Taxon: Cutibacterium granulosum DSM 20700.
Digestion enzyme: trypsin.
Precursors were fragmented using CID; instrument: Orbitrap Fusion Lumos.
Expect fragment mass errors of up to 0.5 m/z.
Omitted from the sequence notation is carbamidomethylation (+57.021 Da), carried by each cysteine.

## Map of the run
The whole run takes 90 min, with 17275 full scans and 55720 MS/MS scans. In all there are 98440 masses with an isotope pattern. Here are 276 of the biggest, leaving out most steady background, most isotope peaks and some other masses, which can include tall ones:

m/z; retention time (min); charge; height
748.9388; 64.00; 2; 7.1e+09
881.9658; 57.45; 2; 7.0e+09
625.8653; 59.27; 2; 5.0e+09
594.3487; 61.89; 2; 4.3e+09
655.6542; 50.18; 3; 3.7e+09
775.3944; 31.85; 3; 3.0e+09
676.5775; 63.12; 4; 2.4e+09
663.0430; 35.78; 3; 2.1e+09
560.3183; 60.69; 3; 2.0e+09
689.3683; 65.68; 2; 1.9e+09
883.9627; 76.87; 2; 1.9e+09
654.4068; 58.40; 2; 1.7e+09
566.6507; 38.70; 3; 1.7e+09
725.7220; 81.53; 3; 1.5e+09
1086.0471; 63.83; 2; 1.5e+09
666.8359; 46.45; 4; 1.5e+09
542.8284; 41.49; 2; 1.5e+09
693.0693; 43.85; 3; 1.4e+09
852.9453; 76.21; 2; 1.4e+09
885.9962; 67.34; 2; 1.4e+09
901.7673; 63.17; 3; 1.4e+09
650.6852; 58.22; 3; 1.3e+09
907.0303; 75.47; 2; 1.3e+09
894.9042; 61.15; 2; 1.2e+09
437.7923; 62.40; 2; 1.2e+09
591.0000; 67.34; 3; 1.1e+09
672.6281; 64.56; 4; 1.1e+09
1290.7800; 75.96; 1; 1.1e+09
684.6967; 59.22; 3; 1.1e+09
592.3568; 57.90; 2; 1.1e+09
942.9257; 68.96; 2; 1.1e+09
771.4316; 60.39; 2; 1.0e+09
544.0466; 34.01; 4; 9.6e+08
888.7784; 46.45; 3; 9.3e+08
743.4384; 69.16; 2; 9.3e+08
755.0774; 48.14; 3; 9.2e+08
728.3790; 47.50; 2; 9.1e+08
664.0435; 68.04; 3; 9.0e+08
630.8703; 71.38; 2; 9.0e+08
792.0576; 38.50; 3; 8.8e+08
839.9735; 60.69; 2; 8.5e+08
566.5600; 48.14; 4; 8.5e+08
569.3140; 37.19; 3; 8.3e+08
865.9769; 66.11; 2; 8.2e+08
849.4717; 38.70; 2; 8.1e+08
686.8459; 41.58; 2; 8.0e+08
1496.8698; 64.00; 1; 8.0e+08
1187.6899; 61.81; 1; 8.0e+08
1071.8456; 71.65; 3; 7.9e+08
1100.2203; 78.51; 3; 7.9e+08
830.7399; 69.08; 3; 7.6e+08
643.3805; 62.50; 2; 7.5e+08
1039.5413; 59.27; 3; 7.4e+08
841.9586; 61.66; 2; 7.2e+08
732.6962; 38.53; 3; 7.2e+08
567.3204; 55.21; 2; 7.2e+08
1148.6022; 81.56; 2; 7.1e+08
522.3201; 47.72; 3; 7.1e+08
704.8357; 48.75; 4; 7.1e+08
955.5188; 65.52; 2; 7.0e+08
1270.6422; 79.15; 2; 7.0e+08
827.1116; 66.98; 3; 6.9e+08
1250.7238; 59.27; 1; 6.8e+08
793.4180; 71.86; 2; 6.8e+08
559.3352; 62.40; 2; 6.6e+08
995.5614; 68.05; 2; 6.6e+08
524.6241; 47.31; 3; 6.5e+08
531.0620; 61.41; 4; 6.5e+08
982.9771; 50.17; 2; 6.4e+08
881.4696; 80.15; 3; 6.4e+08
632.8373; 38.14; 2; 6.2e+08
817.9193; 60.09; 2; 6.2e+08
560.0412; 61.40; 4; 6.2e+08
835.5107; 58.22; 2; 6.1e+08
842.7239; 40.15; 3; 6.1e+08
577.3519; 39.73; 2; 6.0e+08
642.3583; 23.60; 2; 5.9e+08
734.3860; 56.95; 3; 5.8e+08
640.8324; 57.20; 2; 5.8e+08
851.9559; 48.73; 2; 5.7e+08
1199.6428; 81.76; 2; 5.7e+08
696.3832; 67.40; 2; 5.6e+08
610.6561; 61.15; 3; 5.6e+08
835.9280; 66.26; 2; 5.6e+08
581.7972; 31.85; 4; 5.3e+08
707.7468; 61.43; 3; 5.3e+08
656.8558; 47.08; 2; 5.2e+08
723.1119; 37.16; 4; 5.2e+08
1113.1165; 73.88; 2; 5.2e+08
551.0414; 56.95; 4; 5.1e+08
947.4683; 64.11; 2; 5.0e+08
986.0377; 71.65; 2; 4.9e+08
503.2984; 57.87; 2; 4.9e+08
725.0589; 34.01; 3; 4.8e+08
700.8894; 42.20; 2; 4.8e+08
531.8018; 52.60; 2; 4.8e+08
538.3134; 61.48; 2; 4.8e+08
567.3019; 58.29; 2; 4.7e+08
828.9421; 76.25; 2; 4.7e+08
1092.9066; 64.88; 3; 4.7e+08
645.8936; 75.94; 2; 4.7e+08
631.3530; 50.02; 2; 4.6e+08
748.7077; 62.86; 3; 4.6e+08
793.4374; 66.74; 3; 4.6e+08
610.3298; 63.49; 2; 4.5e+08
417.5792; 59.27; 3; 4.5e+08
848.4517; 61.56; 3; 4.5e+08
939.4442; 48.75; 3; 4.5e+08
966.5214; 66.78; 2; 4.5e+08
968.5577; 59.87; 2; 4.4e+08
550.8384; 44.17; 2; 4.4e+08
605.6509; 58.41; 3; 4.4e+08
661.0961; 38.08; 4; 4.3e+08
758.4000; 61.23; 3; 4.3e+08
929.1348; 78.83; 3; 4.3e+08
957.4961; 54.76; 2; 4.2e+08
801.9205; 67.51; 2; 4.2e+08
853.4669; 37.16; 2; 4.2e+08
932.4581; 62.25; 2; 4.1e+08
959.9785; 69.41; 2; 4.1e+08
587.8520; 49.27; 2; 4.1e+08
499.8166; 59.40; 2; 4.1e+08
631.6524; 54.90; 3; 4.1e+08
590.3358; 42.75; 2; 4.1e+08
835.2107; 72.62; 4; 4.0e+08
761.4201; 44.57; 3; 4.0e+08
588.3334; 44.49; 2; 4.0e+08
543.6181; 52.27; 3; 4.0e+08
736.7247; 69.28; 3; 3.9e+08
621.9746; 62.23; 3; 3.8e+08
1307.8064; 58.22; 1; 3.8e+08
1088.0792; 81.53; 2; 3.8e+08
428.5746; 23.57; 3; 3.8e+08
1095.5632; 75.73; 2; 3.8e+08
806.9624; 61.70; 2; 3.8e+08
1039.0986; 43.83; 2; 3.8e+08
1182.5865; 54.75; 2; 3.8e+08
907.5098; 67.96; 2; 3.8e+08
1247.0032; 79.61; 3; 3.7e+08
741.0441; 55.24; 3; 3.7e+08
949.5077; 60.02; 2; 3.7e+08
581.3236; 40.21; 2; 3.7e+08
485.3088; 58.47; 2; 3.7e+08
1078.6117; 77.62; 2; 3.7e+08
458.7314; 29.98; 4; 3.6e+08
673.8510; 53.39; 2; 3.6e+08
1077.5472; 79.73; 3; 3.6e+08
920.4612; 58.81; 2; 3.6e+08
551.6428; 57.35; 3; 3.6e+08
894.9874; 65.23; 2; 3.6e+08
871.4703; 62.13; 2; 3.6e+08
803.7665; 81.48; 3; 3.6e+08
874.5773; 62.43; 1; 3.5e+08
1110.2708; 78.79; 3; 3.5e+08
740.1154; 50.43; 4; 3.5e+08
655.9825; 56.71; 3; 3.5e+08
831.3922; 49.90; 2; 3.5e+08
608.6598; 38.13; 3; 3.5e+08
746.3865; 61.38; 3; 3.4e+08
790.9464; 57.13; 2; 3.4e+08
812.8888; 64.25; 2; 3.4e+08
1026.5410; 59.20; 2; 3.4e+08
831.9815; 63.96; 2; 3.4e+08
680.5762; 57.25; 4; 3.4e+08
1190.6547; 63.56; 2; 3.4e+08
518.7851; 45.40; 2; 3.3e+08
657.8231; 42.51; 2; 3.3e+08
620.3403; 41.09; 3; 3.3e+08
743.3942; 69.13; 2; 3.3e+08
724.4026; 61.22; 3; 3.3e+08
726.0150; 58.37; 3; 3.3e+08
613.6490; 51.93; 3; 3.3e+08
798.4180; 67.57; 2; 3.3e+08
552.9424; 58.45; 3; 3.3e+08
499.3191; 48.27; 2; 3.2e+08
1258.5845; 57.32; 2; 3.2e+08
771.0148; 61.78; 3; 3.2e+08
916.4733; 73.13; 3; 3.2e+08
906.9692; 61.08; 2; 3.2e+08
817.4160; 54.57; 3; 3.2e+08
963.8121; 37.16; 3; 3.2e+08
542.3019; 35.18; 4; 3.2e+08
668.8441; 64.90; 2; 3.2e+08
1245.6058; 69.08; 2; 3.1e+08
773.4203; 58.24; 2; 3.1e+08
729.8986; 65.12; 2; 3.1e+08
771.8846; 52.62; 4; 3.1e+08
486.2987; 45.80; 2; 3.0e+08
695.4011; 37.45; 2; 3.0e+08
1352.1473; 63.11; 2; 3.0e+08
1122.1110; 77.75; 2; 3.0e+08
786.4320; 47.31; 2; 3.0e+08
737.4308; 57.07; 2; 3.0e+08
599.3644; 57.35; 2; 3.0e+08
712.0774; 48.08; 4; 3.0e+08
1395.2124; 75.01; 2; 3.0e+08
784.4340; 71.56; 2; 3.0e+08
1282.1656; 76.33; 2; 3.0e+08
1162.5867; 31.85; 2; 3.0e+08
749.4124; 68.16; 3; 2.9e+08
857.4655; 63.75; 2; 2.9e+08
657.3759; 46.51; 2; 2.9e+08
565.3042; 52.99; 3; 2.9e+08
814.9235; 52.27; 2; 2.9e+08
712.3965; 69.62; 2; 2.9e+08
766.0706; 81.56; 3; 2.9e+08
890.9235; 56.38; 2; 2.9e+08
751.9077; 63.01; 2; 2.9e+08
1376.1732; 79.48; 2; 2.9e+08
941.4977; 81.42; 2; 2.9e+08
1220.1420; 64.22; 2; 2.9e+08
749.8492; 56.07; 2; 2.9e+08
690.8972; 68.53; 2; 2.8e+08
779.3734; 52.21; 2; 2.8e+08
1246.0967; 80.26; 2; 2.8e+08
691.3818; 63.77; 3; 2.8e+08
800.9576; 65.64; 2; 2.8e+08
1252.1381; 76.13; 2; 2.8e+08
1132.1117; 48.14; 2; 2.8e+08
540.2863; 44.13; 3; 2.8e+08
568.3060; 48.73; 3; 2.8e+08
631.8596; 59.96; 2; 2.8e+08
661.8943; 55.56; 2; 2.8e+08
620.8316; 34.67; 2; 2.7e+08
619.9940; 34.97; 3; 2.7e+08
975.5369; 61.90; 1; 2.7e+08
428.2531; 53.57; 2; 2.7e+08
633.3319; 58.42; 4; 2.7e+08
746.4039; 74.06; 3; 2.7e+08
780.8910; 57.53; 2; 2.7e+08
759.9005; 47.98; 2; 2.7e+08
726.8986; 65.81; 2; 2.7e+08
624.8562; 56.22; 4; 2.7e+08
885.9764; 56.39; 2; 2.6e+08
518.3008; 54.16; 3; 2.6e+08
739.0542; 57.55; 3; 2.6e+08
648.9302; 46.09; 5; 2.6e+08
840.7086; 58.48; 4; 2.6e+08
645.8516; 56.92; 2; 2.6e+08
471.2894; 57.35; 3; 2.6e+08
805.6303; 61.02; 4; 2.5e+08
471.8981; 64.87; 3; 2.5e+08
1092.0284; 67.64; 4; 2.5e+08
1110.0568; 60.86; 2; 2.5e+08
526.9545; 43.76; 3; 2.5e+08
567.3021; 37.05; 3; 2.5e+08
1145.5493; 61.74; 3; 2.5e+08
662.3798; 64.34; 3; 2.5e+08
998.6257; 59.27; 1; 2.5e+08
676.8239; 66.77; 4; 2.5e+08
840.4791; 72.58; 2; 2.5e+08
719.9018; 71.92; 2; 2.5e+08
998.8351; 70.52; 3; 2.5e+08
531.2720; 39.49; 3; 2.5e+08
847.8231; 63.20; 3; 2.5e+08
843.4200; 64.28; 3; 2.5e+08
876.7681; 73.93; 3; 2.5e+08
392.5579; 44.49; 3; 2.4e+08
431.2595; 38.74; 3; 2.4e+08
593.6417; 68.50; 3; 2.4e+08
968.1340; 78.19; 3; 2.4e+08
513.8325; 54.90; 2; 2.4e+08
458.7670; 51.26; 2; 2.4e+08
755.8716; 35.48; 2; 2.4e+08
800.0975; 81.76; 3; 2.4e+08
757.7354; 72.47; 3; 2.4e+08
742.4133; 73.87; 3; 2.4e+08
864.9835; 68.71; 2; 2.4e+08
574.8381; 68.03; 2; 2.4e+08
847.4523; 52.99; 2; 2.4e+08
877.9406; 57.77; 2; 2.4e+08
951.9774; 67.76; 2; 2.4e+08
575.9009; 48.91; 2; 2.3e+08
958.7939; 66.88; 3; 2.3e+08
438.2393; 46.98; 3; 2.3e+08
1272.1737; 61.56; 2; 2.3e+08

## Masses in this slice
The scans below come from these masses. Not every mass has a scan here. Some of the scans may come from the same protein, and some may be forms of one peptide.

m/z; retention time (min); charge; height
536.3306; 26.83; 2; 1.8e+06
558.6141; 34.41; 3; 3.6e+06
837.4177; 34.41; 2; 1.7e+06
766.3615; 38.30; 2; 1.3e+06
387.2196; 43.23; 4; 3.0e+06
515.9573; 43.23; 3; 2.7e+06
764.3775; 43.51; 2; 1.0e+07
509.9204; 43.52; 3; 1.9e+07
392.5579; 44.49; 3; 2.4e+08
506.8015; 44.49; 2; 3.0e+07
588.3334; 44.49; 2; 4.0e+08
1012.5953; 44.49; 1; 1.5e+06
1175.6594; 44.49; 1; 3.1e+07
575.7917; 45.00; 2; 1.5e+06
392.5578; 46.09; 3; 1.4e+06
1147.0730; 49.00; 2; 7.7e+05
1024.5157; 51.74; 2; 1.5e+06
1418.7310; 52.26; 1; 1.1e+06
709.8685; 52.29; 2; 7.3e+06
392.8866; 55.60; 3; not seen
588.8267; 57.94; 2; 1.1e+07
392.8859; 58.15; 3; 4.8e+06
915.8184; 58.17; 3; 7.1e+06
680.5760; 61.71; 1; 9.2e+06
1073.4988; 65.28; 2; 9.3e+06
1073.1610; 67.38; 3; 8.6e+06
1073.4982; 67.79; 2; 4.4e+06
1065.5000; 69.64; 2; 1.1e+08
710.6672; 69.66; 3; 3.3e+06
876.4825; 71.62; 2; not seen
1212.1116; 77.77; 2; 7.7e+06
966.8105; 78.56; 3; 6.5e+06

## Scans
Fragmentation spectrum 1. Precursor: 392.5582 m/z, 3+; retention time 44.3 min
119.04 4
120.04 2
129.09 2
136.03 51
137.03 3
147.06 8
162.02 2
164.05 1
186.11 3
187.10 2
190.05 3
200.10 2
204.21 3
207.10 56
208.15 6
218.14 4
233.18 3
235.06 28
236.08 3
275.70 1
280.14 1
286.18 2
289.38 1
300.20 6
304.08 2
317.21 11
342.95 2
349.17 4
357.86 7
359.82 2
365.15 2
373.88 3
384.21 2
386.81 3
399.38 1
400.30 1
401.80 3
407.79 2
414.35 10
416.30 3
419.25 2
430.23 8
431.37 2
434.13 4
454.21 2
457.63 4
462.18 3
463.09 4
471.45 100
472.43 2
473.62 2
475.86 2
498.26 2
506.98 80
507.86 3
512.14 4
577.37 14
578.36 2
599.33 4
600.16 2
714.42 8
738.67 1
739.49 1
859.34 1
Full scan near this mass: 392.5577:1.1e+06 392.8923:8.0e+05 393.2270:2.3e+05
Peak assignments:
- y1+ +K, 147.06
- y2+ +G, 204.21
- y3+ +I, 317.21
- y5+ +FL, 577.37
- y6+ +H, 714.42
- y6++, 357.86
- y7++ +L, 414.35
- y8++ +N, 471.45
- y9++ +A, 506.98
- b2+ +YA, 235.06
- b3+ +N, 349.17
- b4+ +L, 462.18
- b5+ +H, 599.33
- b6++ +F, 373.88
- y2-H2O+, 186.11
- a2+, 207.10
- imm. Y, 136.03
- y5+ isotope, 578.36
- b5+ isotope, 600.16
Assignment: YANLHFLIGK
ID confidence: high
Competing matches: -

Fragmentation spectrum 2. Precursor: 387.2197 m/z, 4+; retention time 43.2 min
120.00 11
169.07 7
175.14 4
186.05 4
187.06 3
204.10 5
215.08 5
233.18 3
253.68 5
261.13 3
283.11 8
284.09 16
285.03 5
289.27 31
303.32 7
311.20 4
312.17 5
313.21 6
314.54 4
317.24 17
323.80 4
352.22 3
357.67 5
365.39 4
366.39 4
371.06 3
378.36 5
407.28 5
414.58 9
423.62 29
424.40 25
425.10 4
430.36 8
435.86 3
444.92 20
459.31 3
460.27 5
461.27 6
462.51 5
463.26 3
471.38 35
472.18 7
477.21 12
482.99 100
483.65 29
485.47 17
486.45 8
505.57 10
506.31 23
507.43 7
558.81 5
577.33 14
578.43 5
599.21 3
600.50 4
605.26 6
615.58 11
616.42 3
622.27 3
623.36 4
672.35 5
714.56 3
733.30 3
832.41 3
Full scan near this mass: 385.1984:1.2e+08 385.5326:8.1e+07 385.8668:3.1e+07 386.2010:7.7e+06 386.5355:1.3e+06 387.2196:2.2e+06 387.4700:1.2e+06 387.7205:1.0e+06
Against scan 1, the neutral mass is about 370.20 Da heavier. Shared peaks include scan 1's y2+, y3+, y5+, y6+, y6++, y7++ and y8++. Moved by the same mass, divided by the ion's charge: scan 1's b2+ to 605.26 (b5+ here), b4+ to 832.41 (b7+ here), b6++ to 558.81 (b9++ here).
Peak assignments:
- y2+ +GK, 204.10
- y3+ +I, 317.24
- y4+ +L, 430.36
- y5+ +F, 577.33
- y5++, 289.27
- y6+ +H, 714.56
- y6++, 357.67
- y7++ +L, 414.58
- y8++ +N, 471.38
- y11+++ +RYA, 444.92
- y12+++ +D, 482.99
- b2+ +VD, 215.08
- b3+ +R, 371.06
- b5+ +YA, 605.26
- b7+ +NL, 832.41
- b8++ +H, 485.47
- b9++ +F, 558.81
- b10++ +L, 615.58
- a4+, 506.31
- imm. F, 120.00
- y5+ isotope, 578.43
Assignment: VDRYANLHFLIGK
ID confidence: high
Competing matches: -

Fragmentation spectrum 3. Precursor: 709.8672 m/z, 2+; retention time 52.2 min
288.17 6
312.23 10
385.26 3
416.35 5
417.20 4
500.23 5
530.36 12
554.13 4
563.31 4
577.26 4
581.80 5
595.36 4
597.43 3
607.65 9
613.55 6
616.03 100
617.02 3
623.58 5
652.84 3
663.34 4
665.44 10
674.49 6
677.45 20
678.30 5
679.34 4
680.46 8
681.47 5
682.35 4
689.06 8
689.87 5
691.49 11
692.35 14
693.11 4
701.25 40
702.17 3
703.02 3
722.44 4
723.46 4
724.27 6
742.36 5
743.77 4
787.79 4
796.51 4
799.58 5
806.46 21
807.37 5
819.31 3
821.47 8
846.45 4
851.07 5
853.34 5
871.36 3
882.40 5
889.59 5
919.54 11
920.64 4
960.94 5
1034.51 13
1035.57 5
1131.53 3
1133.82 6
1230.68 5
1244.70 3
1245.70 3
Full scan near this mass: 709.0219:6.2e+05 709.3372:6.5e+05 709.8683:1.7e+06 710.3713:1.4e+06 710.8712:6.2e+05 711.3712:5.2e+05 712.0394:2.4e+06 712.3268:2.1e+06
Peak assignments:
- y2+ +IR, 288.17
- y3+ +Q, 416.35
- y4+ +N, 530.36
- y5+ +F, 677.45
- y6+ +E, 806.46
- y7+ +L, 919.54
- y8+ +D, 1034.51
- y10+ +PV, 1230.68
- y10++, 616.03
- b4+, 385.26
- b5+ +D, 500.23
- b7+ +LE, 742.36
- b8+ +F, 889.59
- b10+ +NQ, 1131.53
- b11+ +I, 1244.70
- b6-H2O+, 595.36
- p-H2O++, 701.25
- y5+ isotope, 678.30
- y6+ isotope, 807.37
- y7+ isotope, 920.64
- y8+ isotope, 1035.57
- b11+ isotope, 1245.70
Assignment: STPVDLEFNQIR
ID confidence: high
Competing matches: -

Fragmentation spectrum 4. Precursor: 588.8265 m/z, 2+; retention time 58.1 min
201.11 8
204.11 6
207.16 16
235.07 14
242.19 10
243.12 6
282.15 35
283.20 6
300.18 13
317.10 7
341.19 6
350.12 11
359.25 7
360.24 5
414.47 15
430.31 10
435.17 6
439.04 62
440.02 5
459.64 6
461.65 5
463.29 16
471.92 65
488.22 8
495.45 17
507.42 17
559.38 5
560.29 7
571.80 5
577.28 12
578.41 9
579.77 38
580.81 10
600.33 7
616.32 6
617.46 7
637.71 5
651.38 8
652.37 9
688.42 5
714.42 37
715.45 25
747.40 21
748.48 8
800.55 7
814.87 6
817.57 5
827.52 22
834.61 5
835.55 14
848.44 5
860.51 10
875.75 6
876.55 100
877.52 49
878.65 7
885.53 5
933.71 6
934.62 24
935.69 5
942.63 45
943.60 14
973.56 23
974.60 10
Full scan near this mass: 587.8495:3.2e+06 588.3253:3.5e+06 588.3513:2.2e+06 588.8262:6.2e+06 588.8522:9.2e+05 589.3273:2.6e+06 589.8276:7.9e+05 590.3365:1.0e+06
Compared with scan 1, this peptide measures about 0.99 Da heavier. The peaks in common include scan 1's b2+, y2+, y3+, y5+, y6+, y7++, y8++ and y9++.
Peak assignments:
- y2+ +GK, 204.11
- y3+ +I, 317.10
- y4+ +L, 430.31
- y5+ +F, 577.28
- y6+ +H, 714.42
- y7+ +L, 827.52
- y7++, 414.47
- y8+ +N(+0.98), 942.63
- y8++, 471.92
- y9++ +A, 507.42
- b2+ +YA, 235.07
- b3+ +N(+0.98), 350.12
- b4+ +L, 463.29
- b5+ +H, 600.33
- b6+ +F, 747.40
- b7+ +L, 860.51
- b8+ +I, 973.56
- y3-NH3+, 300.18
- y5-H2O+, 559.38
- y5-NH3+, 560.29
- a2+, 207.16
- a4+, 435.17
- p-H2O++, 579.77
- b6+ isotope, 748.48
- y8+ isotope, 943.60
- b8+ isotope, 974.60
Assignment: YAN(+0.98)LHFLIGK
ID confidence: high
Competing matches: -

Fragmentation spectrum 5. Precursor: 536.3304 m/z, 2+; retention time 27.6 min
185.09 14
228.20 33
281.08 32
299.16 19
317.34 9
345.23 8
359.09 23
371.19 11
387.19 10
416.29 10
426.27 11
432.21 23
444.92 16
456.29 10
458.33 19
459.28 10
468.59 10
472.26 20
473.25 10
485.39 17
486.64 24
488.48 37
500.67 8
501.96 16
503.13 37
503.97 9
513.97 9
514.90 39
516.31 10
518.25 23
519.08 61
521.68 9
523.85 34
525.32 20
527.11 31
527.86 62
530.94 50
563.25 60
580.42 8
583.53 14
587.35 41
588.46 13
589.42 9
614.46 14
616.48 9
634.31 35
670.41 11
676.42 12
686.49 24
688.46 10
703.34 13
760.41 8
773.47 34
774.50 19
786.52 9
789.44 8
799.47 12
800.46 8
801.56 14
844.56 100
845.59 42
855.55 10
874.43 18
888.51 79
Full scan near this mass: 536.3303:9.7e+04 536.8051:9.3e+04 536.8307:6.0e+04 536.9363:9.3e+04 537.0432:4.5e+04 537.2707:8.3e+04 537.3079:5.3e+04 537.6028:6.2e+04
Peak assignments:
- y3+ +LGR, 345.23
- y4+ +I, 458.33
- y5+ +E, 587.35
- y6+ +V, 686.49
- y7+ +S, 773.47
- y8+ +A, 844.56
- b2+ +VK, 228.20
- b3+ +A, 299.16
- b5+ +SV, 485.39
- b6+ +E, 614.46
- p-H2O++, 527.11
- y5+ isotope, 588.46
- y7+ isotope, 774.50
- y8+ isotope, 845.59
Assignment: VKASVEILGR
ID confidence: high
Competing matches: -

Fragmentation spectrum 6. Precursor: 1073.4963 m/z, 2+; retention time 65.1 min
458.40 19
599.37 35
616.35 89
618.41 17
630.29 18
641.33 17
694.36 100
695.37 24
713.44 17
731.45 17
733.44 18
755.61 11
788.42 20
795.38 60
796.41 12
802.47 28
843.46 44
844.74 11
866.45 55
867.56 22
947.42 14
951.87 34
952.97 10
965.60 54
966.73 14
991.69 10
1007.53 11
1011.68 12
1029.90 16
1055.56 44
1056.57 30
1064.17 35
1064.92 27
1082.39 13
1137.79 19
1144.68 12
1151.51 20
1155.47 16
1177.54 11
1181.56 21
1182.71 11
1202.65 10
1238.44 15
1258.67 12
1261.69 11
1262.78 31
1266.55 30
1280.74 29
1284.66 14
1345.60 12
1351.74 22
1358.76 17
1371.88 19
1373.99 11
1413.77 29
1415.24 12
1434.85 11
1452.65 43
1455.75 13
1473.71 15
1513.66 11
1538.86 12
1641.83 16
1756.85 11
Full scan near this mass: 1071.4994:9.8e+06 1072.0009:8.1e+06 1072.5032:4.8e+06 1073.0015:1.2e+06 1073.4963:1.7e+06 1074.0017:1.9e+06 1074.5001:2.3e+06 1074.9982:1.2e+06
Peak assignments:
- y6+, 694.36
- y7+ +T, 795.38
- y8+ +A, 866.45
- y9+ +V, 965.60
- y11+ +SV, 1151.51
- y12+ +D, 1266.55
- y13+ +F, 1413.77
- y15+ +LD, 1641.83
- b6+, 618.41
- b7+ +D, 733.44
- b10+ +FDS, 1082.39
- b11+ +V, 1181.56
- b12+ +V, 1280.74
- b13+ +A, 1351.74
- b14+ +T, 1452.65
- y9-H2O+, 947.42
- b12-H2O+, 1262.78
- b14-H2O+, 1434.85
- y6+ isotope, 695.37
- y7+ isotope, 796.41
- y8+ isotope, 867.56
- y9+ isotope, 966.73
- b11+ isotope, 1182.71
Assignment: VQGGYLDFDSVVATPDM(+15.99)MGK
ID confidence: low
Competing matches: VQGGYLDFDSVVATPDMM(+15.99)GK, low

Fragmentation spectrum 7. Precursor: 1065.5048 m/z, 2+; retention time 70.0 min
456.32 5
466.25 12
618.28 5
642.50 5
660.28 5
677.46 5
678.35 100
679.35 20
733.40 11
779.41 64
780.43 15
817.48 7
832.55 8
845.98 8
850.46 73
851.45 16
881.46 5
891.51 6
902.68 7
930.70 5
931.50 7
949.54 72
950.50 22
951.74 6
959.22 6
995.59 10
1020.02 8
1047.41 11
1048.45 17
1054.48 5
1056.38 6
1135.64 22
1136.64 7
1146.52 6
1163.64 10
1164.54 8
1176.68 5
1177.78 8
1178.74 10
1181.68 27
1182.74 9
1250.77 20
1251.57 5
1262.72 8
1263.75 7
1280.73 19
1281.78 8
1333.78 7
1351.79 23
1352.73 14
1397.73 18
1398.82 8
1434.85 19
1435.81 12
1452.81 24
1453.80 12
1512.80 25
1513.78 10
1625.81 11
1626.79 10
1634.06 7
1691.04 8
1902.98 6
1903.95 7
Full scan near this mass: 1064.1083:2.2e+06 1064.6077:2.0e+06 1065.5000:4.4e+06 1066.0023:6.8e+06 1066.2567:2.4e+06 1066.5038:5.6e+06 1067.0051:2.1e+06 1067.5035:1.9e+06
Peak assignments:
- y4+, 466.25
- y6+ +PD, 678.35
- y7+ +T, 779.41
- y8+ +A, 850.46
- y9+ +V, 949.54
- y10+ +V, 1048.45
- y11+ +S, 1135.64
- y12+ +D, 1250.77
- y13+ +F, 1397.73
- y14+ +D, 1512.80
- y15+ +L, 1625.81
- y18+ +GGY, 1902.98
- b6+, 618.28
- b7+ +D, 733.40
- b9+ +FD, 995.59
- b11+ +SV, 1181.68
- b12+ +V, 1280.73
- b13+ +A, 1351.79
- b14+ +T, 1452.81
- y6-H2O+, 660.28
- y9-H2O+, 931.50
- b11-H2O+, 1163.64
- b12-H2O+, 1262.72
- b13-H2O+, 1333.78
- b14-H2O+, 1434.85
- a10+, 1054.48
- y6+ isotope, 679.35
- y7+ isotope, 780.43
- y8+ isotope, 851.45
- y9+ isotope, 950.50
- y11+ isotope, 1136.64
- b11-H2O+ isotope, 1164.54
- b11+ isotope, 1182.74
- y12+ isotope, 1251.57
- b12+ isotope, 1281.78
- b13+ isotope, 1352.73
- y13+ isotope, 1398.82
- b14-H2O+ isotope, 1435.81
- b14+ isotope, 1453.80
- y14+ isotope, 1513.78
- y15+ isotope, 1626.79
- y18+ isotope, 1903.95
Assignment: VQGGYLDFDSVVATPDMMGK
ID confidence: high
Competing matches: -

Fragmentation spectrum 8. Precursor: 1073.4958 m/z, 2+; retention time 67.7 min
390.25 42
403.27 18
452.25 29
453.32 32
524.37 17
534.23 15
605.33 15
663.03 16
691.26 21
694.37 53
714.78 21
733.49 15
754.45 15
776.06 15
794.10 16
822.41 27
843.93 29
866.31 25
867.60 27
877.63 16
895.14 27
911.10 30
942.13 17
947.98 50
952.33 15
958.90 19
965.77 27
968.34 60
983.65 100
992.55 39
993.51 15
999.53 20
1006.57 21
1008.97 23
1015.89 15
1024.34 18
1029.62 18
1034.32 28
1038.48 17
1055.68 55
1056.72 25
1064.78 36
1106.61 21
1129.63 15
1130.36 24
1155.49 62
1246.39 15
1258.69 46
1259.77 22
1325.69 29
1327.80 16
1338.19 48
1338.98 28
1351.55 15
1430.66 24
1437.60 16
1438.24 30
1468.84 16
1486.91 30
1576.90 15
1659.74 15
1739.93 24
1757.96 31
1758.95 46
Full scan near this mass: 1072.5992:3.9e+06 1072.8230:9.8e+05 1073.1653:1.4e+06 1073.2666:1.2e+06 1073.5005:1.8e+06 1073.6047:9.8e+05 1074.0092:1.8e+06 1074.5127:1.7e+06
Peak assignments:
- y6+, 694.37
- y9+ +VAT, 965.77
- y19++, 1024.34
- b7+, 733.49
Assignment: VQGGYLDFDSVVATPDM(+15.99)MGK
ID confidence: low
Competing matches: VQGGYLDFDSVVATPDMM(+15.99)GK, low

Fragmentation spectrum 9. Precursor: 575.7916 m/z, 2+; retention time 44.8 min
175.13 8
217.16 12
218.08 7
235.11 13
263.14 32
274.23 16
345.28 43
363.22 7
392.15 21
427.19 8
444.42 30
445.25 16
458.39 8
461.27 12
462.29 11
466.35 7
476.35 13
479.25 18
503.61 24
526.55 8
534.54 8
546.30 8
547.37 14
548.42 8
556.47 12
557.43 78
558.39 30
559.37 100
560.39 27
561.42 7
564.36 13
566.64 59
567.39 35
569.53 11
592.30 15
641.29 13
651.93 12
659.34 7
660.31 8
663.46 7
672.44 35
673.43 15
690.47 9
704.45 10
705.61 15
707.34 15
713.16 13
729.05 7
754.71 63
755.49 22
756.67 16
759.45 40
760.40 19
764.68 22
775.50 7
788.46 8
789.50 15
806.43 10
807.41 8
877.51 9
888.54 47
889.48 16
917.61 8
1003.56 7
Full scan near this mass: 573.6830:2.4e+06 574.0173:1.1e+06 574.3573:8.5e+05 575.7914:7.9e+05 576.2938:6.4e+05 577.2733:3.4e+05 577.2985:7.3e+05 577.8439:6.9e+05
Peak assignments:
- y1+ +R, 175.13
- y2+ +V, 274.23
- y3+ +A, 345.28
- y4+ +V, 444.42
- y5+ +D, 559.37
- y6+ +I, 672.44
- y7+ +S, 759.45
- y8+ +E, 888.54
- y9+ +D, 1003.56
- b2+ +FD, 263.14
- b3+ +E, 392.15
- b4+ +S, 479.25
- b5+ +I, 592.30
- b6+ +D, 707.34
- b7+ +V, 806.43
- b8+ +A, 877.51
- y4-NH3+, 427.19
- b4-H2O+, 461.27
- b7-H2O+, 788.46
- a2+, 235.11
- a5+, 564.36
- p-H2O++, 566.64
- y5+ isotope, 560.39
- y6+ isotope, 673.43
- y7+ isotope, 760.40
- y8+ isotope, 889.48
Assignment: FDESIDVAVR
ID confidence: high
Competing matches: -

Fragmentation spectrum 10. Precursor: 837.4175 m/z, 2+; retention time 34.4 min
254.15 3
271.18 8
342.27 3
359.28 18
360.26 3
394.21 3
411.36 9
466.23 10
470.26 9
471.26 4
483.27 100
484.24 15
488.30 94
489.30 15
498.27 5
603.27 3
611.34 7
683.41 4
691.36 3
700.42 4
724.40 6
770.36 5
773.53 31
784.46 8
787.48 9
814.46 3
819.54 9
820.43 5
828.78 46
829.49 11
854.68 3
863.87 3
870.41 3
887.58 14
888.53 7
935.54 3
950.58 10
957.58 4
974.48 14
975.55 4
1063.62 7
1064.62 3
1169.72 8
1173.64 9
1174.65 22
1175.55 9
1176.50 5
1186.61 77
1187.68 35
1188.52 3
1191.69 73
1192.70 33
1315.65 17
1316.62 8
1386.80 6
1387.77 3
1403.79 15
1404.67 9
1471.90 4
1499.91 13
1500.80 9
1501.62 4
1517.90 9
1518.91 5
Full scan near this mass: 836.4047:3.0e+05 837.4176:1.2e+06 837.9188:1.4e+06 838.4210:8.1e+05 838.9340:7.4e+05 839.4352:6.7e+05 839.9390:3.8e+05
Peak assignments:
- y3+ +ALR, 359.28
- y4+ +E, 488.30
- y5+ +D, 603.27
- y6+ +P, 700.42
- y7+ +S, 787.48
- y7++, 394.21
- y8+ +Y, 950.58
- y9+ +L, 1063.62
- y10+ +Q, 1191.69
- y12+ +PD, 1403.79
- y13+ +N, 1517.90
- b2+ +RN, 271.18
- b4+ +PD, 483.27
- b5+ +Q, 611.34
- b6+ +L, 724.40
- b7+ +Y, 887.58
- b8+ +S, 974.48
- b10+ +PD, 1186.61
- b11+ +E, 1315.65
- b13+ +AL, 1499.91
- y3-NH3+, 342.27
- y4-H2O+, 470.26
- y6-NH3+, 683.41
- y7-NH3+, 770.36
- y10-H2O+, 1173.64
- y10-NH3+, 1174.65
- b2-NH3+, 254.15
- b4-NH3+, 466.23
- b7-NH3+, 870.41
- b8-NH3+, 957.58
- b10-NH3+, 1169.72
- p-H2O++, 828.78
- y3+ isotope, 360.26
- b4+ isotope, 484.24
- y4+ isotope, 489.30
- b7+ isotope, 888.53
- b8+ isotope, 975.55
- y9+ isotope, 1064.62
- y10-NH3+ isotope, 1175.55
- b10+ isotope, 1187.68
- y10+ isotope, 1192.70
- b11+ isotope, 1316.62
- y12+ isotope, 1404.67
- y13+ isotope, 1518.91
Assignment: RNPDQLYSPDEALR
ID confidence: high
Competing matches: -

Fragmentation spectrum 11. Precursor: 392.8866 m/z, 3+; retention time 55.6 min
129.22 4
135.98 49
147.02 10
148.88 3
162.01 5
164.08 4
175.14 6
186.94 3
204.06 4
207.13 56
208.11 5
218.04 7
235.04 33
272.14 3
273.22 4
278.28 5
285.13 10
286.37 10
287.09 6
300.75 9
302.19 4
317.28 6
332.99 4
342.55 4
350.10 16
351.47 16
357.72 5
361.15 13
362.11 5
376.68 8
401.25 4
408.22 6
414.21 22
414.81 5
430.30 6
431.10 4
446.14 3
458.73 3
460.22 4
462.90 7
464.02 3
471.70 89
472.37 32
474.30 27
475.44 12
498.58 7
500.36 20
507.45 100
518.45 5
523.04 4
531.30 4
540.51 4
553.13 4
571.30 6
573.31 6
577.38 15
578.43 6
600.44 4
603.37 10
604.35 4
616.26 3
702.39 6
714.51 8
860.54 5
The same neutral mass as scan 4, at another charge, but 2 min earlier. Shared peaks include that scan's y2+, y3+, y4+, y5+, y6+, y7++, y8++ and y9++.
Peak assignments:
- y1+ +K, 147.02
- y2+ +G, 204.06
- y3+ +I, 317.28
- y4+ +L, 430.30
- y5+ +F, 577.38
- y6+ +H, 714.51
- y6++, 357.72
- y7++ +L, 414.21
- y8++ +N(+0.98), 471.70
- y9++ +A, 507.45
- b2+ +YA, 235.04
- b3+ +N(+0.98), 350.10
- b5++ +LH, 300.75
- b7+ +FL, 860.54
- a2+, 207.13
- imm. Y, 135.98
- y5+ isotope, 578.43
Assignment: YAN(+0.98)LHFLIGK
ID confidence: high
Competing matches: -

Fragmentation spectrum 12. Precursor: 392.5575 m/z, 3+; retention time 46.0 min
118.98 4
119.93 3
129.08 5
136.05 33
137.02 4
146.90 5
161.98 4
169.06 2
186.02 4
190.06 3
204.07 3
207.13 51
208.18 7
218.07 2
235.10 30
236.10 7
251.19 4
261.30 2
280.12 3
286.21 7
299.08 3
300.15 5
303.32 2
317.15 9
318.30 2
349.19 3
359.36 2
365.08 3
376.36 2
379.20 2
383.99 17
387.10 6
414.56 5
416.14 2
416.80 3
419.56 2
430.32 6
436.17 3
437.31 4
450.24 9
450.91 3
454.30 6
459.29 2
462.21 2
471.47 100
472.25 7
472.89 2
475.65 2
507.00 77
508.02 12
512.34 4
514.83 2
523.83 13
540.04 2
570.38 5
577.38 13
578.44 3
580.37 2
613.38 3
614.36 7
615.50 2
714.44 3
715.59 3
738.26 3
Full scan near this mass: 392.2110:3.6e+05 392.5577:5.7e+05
Same precursor as scan 1, but 2 min later. Recurring here: scan 1's b3+, b4+, y2+, y3+, y5+, y6+, y8++ and y9++.
Peak assignments:
- y2+ +GK, 204.07
- y3+ +I, 317.15
- y5+ +FL, 577.38
- y6+ +H, 714.44
- y8++ +NL, 471.47
- y9++ +A, 507.00
- b2+ +YA, 235.10
- b3+ +N, 349.19
- b4+ +L, 462.21
- y1-H2O+, 129.08
- a2+, 207.13
- imm. Y, 136.05
- y5+ isotope, 578.44
Assignment: YANLHFLIGK
ID confidence: high
Competing matches: -

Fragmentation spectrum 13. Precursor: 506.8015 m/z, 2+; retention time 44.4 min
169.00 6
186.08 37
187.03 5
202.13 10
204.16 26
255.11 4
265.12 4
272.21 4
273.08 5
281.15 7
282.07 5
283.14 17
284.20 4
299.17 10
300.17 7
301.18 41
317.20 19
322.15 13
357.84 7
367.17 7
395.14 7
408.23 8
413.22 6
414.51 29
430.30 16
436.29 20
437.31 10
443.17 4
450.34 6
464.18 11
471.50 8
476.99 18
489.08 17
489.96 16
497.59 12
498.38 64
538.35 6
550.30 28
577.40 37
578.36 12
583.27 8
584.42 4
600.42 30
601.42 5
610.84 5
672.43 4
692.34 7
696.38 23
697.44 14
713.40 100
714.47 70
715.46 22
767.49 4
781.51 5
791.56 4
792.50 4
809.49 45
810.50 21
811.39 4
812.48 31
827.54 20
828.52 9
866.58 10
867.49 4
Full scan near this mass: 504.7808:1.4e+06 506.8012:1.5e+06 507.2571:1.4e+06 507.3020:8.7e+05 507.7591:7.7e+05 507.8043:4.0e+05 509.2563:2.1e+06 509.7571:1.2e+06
Compared with scan 12, this peptide measures about 163.06 Da lighter. Recurring here: that scan's y2+, y3+, y5+, y6+ and y8++. Shifted by that mass: scan 12's b3+ to 186.08 (b2+ here), b4+ to 299.17 (b3+ here).
Peak assignments:
- y2+ +GK, 204.16
- y3+ +I, 317.20
- y4+ +L, 430.30
- y5+ +F, 577.40
- y6+ +H, 714.47
- y6++, 357.84
- y7+ +L, 827.54
- y7++, 414.51
- y8++ +N, 471.50
- b2+ +AN, 186.08
- b3+ +L, 299.17
- b4+ +H, 436.29
- b5+ +F, 583.27
- b6+ +L, 696.38
- b7+ +I, 809.49
- b8+ +G, 866.58
- y4-NH3+, 413.22
- b2-NH3+, 169.00
- b3-H2O+, 281.15
- b7-H2O+, 791.56
- b7-NH3+, 792.50
- a4+, 408.23
- a7+, 781.51
- y5+ isotope, 578.36
- b5+ isotope, 584.42
- y6+ isotope, 715.46
- y7+ isotope, 828.52
- b8+ isotope, 867.49
Assignment: ANLHFLIGK
ID confidence: high
Competing matches: -

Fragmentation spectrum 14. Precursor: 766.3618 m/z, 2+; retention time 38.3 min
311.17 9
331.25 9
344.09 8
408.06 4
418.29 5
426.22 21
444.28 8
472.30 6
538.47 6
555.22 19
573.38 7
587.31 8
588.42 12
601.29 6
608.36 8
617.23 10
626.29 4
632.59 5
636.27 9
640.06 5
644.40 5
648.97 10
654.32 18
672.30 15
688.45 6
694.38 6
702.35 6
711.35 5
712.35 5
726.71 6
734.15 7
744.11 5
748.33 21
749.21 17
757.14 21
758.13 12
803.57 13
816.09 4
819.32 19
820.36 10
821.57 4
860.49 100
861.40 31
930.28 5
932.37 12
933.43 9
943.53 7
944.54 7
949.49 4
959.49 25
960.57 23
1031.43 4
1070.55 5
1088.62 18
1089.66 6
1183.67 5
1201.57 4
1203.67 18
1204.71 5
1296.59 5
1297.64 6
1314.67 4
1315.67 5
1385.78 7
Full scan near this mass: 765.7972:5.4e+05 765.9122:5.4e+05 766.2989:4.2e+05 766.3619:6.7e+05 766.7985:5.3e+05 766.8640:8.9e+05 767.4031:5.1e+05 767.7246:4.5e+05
Peak assignments:
- y3+ +IAK, 331.25
- y6+ +DEL, 688.45
- y7+ +D, 803.57
- y8+ +G, 860.49
- y10+ +EV, 1088.62
- y11+ +D, 1203.67
- b5+, 444.28
- b7+ +EV, 672.30
- b12+, 1201.57
- b4-H2O+, 311.17
- b5-H2O+, 426.22
- b6-H2O+, 555.22
- b7-H2O+, 654.32
- b8-H2O+, 711.35
- b12-H2O+, 1183.67
- b13-H2O+, 1296.59
- b13-NH3+, 1297.64
- a7+, 644.40
- y9+ or b10+, 959.49
- y8+ isotope, 861.40
- y10+ isotope, 1089.66
- y11+ isotope, 1204.71
Assignment: EAGADEVGDDELIAK
ID confidence: high
Competing matches: -

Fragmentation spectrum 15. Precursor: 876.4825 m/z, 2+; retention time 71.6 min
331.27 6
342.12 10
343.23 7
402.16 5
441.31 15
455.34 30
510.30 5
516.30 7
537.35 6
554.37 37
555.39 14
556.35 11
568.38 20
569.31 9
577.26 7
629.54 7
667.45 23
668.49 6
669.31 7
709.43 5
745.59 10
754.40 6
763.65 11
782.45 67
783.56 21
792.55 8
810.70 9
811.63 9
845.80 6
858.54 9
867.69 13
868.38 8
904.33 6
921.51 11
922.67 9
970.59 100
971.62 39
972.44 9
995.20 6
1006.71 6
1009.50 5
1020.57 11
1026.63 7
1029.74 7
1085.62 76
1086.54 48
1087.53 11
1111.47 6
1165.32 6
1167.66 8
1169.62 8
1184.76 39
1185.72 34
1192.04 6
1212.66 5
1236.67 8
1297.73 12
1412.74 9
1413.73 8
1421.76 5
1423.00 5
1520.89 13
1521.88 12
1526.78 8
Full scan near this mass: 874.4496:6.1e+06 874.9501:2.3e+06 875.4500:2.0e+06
Peak assignments:
- y3+ +VGR, 331.27
- y4+ +A, 402.16
- y5+ +N, 516.30
- y6+ +L, 629.54
- y9+ +PED, 970.59
- y10+ +D, 1085.62
- y11+ +V, 1184.76
- y12+ +I, 1297.73
- y13+ +D, 1412.74
- y14++ +I, 763.65
- b4+, 455.34
- b5+ +I, 568.38
- b6+ +V, 667.45
- b7+ +D, 782.45
- b11+, 1236.67
- b13+ +NA, 1421.76
- b14+ +V, 1520.89
- y11-NH3+, 1167.66
- p-H2O++, 867.69
- b5+ isotope, 569.31
- b6+ isotope, 668.49
- b7+ isotope, 783.56
- y9+ isotope, 971.62
- y10+ isotope, 1086.54
- y11+ isotope, 1185.72
- y13+ isotope, 1413.73
- b14+ isotope, 1521.88
Assignment: ILIDIVDPEDLNAVGR
ID confidence: high
Competing matches: -

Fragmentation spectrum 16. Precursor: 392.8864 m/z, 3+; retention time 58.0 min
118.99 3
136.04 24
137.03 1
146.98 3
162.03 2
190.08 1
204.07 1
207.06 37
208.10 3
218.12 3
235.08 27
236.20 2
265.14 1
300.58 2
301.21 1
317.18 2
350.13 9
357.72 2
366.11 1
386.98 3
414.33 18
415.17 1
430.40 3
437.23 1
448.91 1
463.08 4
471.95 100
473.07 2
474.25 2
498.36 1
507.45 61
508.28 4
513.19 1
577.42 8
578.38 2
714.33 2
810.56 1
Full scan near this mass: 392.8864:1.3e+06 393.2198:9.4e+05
Same precursor as scan 11, but 2 min later. Shared peaks include scan 11's b5++, y1+, y3+, y4+, y5+, y7++, y8++ and y9++.
Peak assignments:
- y1+ +K, 146.98
- y3+ +IG, 317.18
- y4+ +L, 430.40
- y5+ +F, 577.42
- y7++ +LH, 414.33
- y8++ +N(+0.98), 471.95
- y9++ +A, 507.45
- b2+ +YA, 235.08
- b3+ +N(+0.98), 350.13
- b5++ +LH, 300.58
- a2+, 207.06
- p-H2O+++, 386.98
- imm. Y, 136.04
- y5+ isotope, 578.38
Assignment: YAN(+0.98)LHFLIGK
ID confidence: high
Competing matches: -

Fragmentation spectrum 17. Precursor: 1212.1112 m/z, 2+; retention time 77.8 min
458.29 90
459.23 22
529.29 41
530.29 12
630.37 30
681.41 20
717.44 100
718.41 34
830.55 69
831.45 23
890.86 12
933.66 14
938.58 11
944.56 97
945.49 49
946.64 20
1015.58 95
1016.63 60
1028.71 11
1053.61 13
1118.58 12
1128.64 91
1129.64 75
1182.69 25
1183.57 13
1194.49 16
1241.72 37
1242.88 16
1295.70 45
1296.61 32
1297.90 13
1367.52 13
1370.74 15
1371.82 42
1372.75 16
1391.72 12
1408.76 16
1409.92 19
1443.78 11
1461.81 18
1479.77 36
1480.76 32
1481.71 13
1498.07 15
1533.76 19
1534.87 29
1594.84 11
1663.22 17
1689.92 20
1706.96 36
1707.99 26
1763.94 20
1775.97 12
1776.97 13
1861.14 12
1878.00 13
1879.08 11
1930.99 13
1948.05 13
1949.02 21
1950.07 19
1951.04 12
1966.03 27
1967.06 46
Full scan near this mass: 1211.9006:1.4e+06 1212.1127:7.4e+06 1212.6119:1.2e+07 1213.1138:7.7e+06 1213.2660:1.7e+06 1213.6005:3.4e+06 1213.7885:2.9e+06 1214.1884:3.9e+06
Peak assignments:
- y4+, 458.29
- y5+ +A, 529.29
- y6+ +T, 630.37
- y7+ +S, 717.44
- y8+ +L, 830.55
- y9+ +N, 944.56
- y10+ +A, 1015.58
- y11+ +L, 1128.64
- y12+ +I, 1241.72
- y13+ +E, 1370.74
- y14+ +Y, 1533.76
- b9+, 1053.61
- b10+ +E, 1182.69
- b11+ +I, 1295.70
- b12+ +L, 1408.76
- b13+ +A, 1479.77
- b15+ +NL, 1706.96
- b18+ +STA, 1966.03
- b12-NH3+, 1391.72
- b13-H2O+, 1461.81
- b15-NH3+, 1689.92
- b16-H2O+, 1775.97
- b17-NH3+, 1878.00
- b18-H2O+, 1948.05
- b18-NH3+, 1949.02
- y4+ isotope, 459.23
- y5+ isotope, 530.29
- y7+ isotope, 718.41
- y8+ isotope, 831.45
- y9+ isotope, 945.49
- y10+ isotope, 1016.63
- y11+ isotope, 1129.64
- b10+ isotope, 1183.57
- y12+ isotope, 1242.88
- b11+ isotope, 1296.61
- b13+ isotope, 1480.76
- b15+ isotope, 1707.99
- b17-NH3+ isotope, 1879.08
- b18-NH3+ isotope, 1950.07
Assignment: LDGLDFTQYEILANLSTAPEGR
ID confidence: high
Competing matches: -

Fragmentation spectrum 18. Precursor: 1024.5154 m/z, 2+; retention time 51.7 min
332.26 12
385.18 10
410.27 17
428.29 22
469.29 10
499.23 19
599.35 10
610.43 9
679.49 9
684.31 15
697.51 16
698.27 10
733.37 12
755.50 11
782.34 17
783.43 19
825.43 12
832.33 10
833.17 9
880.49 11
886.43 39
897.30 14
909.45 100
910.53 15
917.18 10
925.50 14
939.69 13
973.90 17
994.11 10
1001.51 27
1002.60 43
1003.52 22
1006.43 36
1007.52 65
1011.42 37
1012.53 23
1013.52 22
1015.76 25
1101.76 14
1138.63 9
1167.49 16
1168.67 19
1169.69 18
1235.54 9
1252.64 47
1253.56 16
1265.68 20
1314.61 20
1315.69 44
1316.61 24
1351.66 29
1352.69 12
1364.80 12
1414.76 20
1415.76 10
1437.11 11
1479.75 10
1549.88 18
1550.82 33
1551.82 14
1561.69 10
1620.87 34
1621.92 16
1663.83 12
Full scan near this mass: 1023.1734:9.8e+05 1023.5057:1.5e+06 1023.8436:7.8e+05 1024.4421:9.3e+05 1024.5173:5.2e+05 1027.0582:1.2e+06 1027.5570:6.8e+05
Peak assignments:
- y4+, 428.29
- y5+ +A, 499.23
- y7+ +GQ, 684.31
- y8+ +A, 755.50
- y9+ +M, 886.43
- y10+ +D, 1001.51
- y11+ +H, 1138.63
- y12+ +N, 1252.64
- y13+ +V, 1351.66
- y14+ +Q, 1479.75
- y15+ +A, 1550.82
- y16+ +I, 1663.83
- y18++ +SV, 925.50
- b4+, 385.18
- b7+ +IAQ, 697.51
- b9+ +VN, 910.53
- b13+, 1364.80
- b15+ +GQ, 1549.88
- b16+ +A, 1620.87
- y4-H2O+, 410.27
- y6-NH3+, 610.43
- y12-NH3+, 1235.54
- b7-H2O+, 679.49
- a12+, 1265.68
- p-H2O++, 1015.76
- y12+ isotope, 1253.56
- y13+ isotope, 1352.69
- y15+ isotope, 1551.82
- b16+ isotope, 1621.92
Assignment: TPSVIAQVNHDMAGQAPSPK
ID confidence: high
Competing matches: -

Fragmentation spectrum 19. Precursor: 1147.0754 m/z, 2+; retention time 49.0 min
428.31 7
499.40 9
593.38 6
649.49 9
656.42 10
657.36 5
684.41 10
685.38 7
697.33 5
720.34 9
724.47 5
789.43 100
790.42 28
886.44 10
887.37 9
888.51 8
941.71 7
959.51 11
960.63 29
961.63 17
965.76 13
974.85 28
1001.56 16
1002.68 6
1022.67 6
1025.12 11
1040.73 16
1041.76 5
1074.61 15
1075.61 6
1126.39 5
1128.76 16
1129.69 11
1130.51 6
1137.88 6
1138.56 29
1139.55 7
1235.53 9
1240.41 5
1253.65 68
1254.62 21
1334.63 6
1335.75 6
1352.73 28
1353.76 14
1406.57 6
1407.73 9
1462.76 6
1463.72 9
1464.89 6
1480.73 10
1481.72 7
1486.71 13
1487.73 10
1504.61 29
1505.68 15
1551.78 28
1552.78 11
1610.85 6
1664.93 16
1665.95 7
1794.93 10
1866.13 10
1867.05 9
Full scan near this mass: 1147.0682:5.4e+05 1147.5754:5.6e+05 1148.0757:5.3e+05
Against scan 18, this peptide measures about 245.12 Da heavier. The peaks in common include scan 18's y4+, y5+, y7+, y9+ and y10+. Moved by the same mass: that scan's b15+ to 1794.93 (b17+ here).
Peak assignments:
- y4+, 428.31
- y5+ +A, 499.40
- y7+ +GQ, 684.41
- y9+ +MA, 886.44
- y10+ +D, 1001.56
- y12+ +N(+0.98)H, 1253.65
- y13+ +V, 1352.73
- y14+ +Q, 1480.73
- y15+ +A, 1551.78
- y16+ +I, 1664.93
- y19++ +PSV, 974.85
- y20++ +T, 1025.12
- b9+, 941.71
- b10+ +V, 1040.73
- b13+ +N(+0.98)HD, 1407.73
- b17+, 1794.93
- y12-H2O+, 1235.53
- y13-H2O+, 1334.63
- y14-H2O+, 1462.76
- y14-NH3+, 1463.72
- y19-H2O++, 965.76
- b7-H2O+, 724.47
- b10-H2O+, 1022.67
- y10+ isotope, 1002.68
- b10+ isotope, 1041.76
- y12+ isotope, 1254.62
- y13+ isotope, 1353.76
- y14-NH3+ isotope, 1464.89
- y14+ isotope, 1481.72
- y15+ isotope, 1552.78
- y16+ isotope, 1665.95
Assignment: MLTPSVIAQVN(+0.98)HDMAGQAPSPK
ID confidence: medium
Competing matches: MLTPSVIAQVNHDMAGQ(+0.98)APSPK, very low

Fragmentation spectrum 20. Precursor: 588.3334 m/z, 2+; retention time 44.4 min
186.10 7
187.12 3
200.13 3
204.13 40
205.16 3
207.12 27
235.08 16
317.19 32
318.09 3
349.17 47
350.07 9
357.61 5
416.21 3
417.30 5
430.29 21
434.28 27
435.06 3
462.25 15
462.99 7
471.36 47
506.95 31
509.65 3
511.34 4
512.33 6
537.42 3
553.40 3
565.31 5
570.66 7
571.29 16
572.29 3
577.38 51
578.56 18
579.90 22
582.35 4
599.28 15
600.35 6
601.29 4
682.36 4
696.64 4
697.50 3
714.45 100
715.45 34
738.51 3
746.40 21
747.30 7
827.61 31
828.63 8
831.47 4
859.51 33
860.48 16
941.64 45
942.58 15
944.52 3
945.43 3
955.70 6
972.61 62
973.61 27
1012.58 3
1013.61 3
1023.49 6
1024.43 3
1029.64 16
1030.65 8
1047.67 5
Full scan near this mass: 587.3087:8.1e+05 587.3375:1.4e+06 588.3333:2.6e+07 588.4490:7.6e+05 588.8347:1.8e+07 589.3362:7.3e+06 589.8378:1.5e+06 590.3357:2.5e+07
The same neutral mass as scan 1, at another charge and at about the same time. The peaks in common include that scan's b4+, b5+, y2+, y3+, y5+, y6+, y8++ and y9++.
Peak assignments:
- y2+ +GK, 204.13
- y3+ +I, 317.19
- y4+ +L, 430.29
- y5+ +F, 577.38
- y6+ +H, 714.45
- y7+ +L, 827.61
- y8+ +N, 941.64
- y8++, 471.36
- y9++ +A, 506.95
- b2+ +YA, 235.08
- b3+ +N, 349.17
- b4+ +L, 462.25
- b5+ +H, 599.28
- b6+ +F, 746.40
- b7+ +L, 859.51
- b8+ +I, 972.61
- b9+ +G, 1029.64
- y2-H2O+, 186.10
- b5-NH3+, 582.35
- a2+, 207.12
- a4+, 434.28
- a5+, 571.29
- a7+, 831.47
- a8+, 944.52
- b3+ isotope, 350.07
- y5+ isotope, 578.56
- b5+ isotope, 600.35
- y6+ isotope, 715.45
- b6+ isotope, 747.30
- y7+ isotope, 828.63
- b7+ isotope, 860.48
- y8+ isotope, 942.58
- b8+ isotope, 973.61
- b9+ isotope, 1030.65
Assignment: YANLHFLIGK
ID confidence: high
Competing matches: -

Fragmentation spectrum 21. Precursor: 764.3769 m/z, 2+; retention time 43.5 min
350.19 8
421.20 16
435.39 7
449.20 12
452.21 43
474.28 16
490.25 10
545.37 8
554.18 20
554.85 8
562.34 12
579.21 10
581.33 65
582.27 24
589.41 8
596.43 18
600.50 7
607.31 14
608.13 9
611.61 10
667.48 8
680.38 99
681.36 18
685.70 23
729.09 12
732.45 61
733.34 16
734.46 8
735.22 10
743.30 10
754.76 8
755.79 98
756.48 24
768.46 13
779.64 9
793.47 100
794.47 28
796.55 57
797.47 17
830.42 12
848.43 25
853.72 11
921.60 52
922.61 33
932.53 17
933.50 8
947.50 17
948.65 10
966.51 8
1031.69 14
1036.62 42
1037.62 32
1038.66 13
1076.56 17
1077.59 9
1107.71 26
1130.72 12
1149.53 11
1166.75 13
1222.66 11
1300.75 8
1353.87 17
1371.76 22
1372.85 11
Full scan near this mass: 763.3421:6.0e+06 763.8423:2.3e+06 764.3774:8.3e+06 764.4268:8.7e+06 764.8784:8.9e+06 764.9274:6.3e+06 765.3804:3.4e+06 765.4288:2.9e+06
Peak assignments:
- y3+ +NYR, 452.21
- y4+ +E, 581.33
- y5+ +V, 680.38
- y6+ +L, 793.47
- y7+ +K, 921.60
- y8+ +D, 1036.62
- y9+ +A, 1107.71
- y10+ +D, 1222.66
- y12++ +SF, 729.09
- b4+, 421.20
- b6+ +AD, 607.31
- b8+ +KL, 848.43
- b9+ +V, 947.50
- b10+ +E, 1076.56
- y3-NH3+, 435.39
- b5-H2O+, 474.28
- b6-H2O+, 589.41
- b8-H2O+, 830.42
- p-H2O++, 755.79
- y4+ isotope, 582.27
- y5+ isotope, 681.36
- y6+ isotope, 794.47
- y7+ isotope, 922.61
- b9+ isotope, 948.65
- y8+ isotope, 1037.62
- b10+ isotope, 1077.59
Assignment: ASFDADKLVENYR
ID confidence: high
Competing matches: -

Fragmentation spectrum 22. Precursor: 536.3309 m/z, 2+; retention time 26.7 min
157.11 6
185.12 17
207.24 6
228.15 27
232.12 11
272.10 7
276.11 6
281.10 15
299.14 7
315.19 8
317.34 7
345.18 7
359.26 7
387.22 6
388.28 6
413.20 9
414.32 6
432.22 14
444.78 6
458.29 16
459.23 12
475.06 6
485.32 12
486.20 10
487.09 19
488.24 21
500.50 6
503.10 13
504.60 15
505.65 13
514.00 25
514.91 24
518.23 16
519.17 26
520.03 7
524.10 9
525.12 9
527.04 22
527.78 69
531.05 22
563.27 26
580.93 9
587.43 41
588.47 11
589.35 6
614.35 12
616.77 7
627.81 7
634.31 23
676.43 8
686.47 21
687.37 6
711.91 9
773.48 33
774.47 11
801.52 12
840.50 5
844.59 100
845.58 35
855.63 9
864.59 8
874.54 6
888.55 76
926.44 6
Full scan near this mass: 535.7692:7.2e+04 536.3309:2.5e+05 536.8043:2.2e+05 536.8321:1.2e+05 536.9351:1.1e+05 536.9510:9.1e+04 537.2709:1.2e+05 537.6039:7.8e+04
Same precursor as scan 5. Shared peaks include scan 5's b5+, b6+, y3+, y4+, y5+, y6+, y7+ and y8+.
Peak assignments:
- y2+ +GR, 232.12
- y3+ +L, 345.18
- y4+ +I, 458.29
- y5+ +E, 587.43
- y6+ +V, 686.47
- y7+ +S, 773.48
- y7++, 387.22
- y8+ +A, 844.59
- y9++ +K, 487.09
- b2+ +VK, 228.15
- b5+ +ASV, 485.32
- b6+ +E, 614.35
- b8+ +IL, 840.50
- y1-H2O+, 157.11
- p-H2O++, 527.78
- y5+ isotope, 588.47
- y6+ isotope, 687.37
- y7+ isotope, 774.47
- y8+ isotope, 845.58
Assignment: VKASVEILGR
ID confidence: high
Competing matches: -

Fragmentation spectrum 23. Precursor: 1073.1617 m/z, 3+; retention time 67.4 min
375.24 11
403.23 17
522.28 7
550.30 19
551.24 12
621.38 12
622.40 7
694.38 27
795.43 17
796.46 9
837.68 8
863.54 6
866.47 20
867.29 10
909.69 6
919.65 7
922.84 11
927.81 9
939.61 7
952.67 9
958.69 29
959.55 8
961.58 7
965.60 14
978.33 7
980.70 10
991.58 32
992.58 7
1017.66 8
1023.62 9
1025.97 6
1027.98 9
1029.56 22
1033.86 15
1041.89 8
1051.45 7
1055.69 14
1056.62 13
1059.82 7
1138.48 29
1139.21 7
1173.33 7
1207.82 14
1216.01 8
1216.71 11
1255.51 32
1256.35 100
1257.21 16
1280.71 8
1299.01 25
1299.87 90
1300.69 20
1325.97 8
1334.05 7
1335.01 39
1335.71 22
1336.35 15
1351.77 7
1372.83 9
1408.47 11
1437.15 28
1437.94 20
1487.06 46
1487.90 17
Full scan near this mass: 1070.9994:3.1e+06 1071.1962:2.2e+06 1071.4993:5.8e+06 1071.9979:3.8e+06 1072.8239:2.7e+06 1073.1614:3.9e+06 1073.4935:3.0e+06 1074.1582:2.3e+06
Peak assignments: -
Assignment: no reliable match

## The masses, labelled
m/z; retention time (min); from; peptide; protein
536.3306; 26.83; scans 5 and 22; VKASVEILGR; nusG
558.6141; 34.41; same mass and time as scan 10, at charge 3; RNPDQLYSPDEALR; rplA
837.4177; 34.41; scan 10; RNPDQLYSPDEALR; rplA
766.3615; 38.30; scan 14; EAGADEVGDDELIAK; rplA
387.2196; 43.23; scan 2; VDRYANLHFLIGK; rplA
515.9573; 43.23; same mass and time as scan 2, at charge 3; VDRYANLHFLIGK; rplA
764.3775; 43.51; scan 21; ASFDADKLVENYR; rplA
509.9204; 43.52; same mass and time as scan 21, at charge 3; ASFDADKLVENYR; rplA
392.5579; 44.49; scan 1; YANLHFLIGK; rplA
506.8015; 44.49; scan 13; ANLHFLIGK; rplA
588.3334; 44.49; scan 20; YANLHFLIGK; rplA
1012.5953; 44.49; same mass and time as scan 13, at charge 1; ANLHFLIGK; rplA
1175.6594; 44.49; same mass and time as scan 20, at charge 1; YANLHFLIGK; rplA
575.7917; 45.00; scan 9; FDESIDVAVR; rplA
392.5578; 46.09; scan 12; YANLHFLIGK; rplA
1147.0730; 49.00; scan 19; MLTPSVIAQVN(+0.98)HDMAGQAPSPK (site uncertain); nusG
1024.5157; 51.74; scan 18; TPSVIAQVNHDMAGQAPSPK; nusG
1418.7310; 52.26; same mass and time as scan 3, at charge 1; STPVDLEFNQIR; nusG
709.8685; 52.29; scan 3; STPVDLEFNQIR; nusG
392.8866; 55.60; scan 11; YAN(+0.98)LHFLIGK; rplA
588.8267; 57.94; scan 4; YAN(+0.98)LHFLIGK; rplA
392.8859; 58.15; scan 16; YAN(+0.98)LHFLIGK; rplA
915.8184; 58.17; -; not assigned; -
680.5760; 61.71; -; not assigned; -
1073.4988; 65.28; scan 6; VQGGYLDFDSVVATPDM(+15.99)MGK (site uncertain); rplA
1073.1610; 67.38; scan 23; not assigned; -
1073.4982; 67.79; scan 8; VQGGYLDFDSVVATPDM(+15.99)MGK (site uncertain); rplA
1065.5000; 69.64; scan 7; VQGGYLDFDSVVATPDMMGK; rplA
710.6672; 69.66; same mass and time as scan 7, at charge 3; VQGGYLDFDSVVATPDMMGK; rplA
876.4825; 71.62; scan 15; ILIDIVDPEDLNAVGR; MarR family transcriptional regulator (U1F814)
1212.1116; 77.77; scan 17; LDGLDFTQYEILANLSTAPEGR; MarR family transcriptional regulator (U1F814)
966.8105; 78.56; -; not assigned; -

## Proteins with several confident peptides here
- Scans 1, 2, 4, 6, 7, 8, 9, 10, 11, 12, 13, 14, 16, 20 and 21: 8 peptides of Large ribosomal subunit protein uL1 (rplA, U1GDZ8). These scans cover residues 14-27, 37-46, 88-122 and 164-189 of its 232 residues.
- Scans 3, 5, 18, 19 and 22: 4 peptides of Transcription termination/antitermination protein NusG (nusG, U1EU03). These scans cover residues 226-247 and 287-308 of its 310 residues.
- Scans 15 and 17: 2 peptides of MarR family transcriptional regulator (H641_08070, U1F814). These scans cover residues 66-87 and 155-170 of its 180 residues.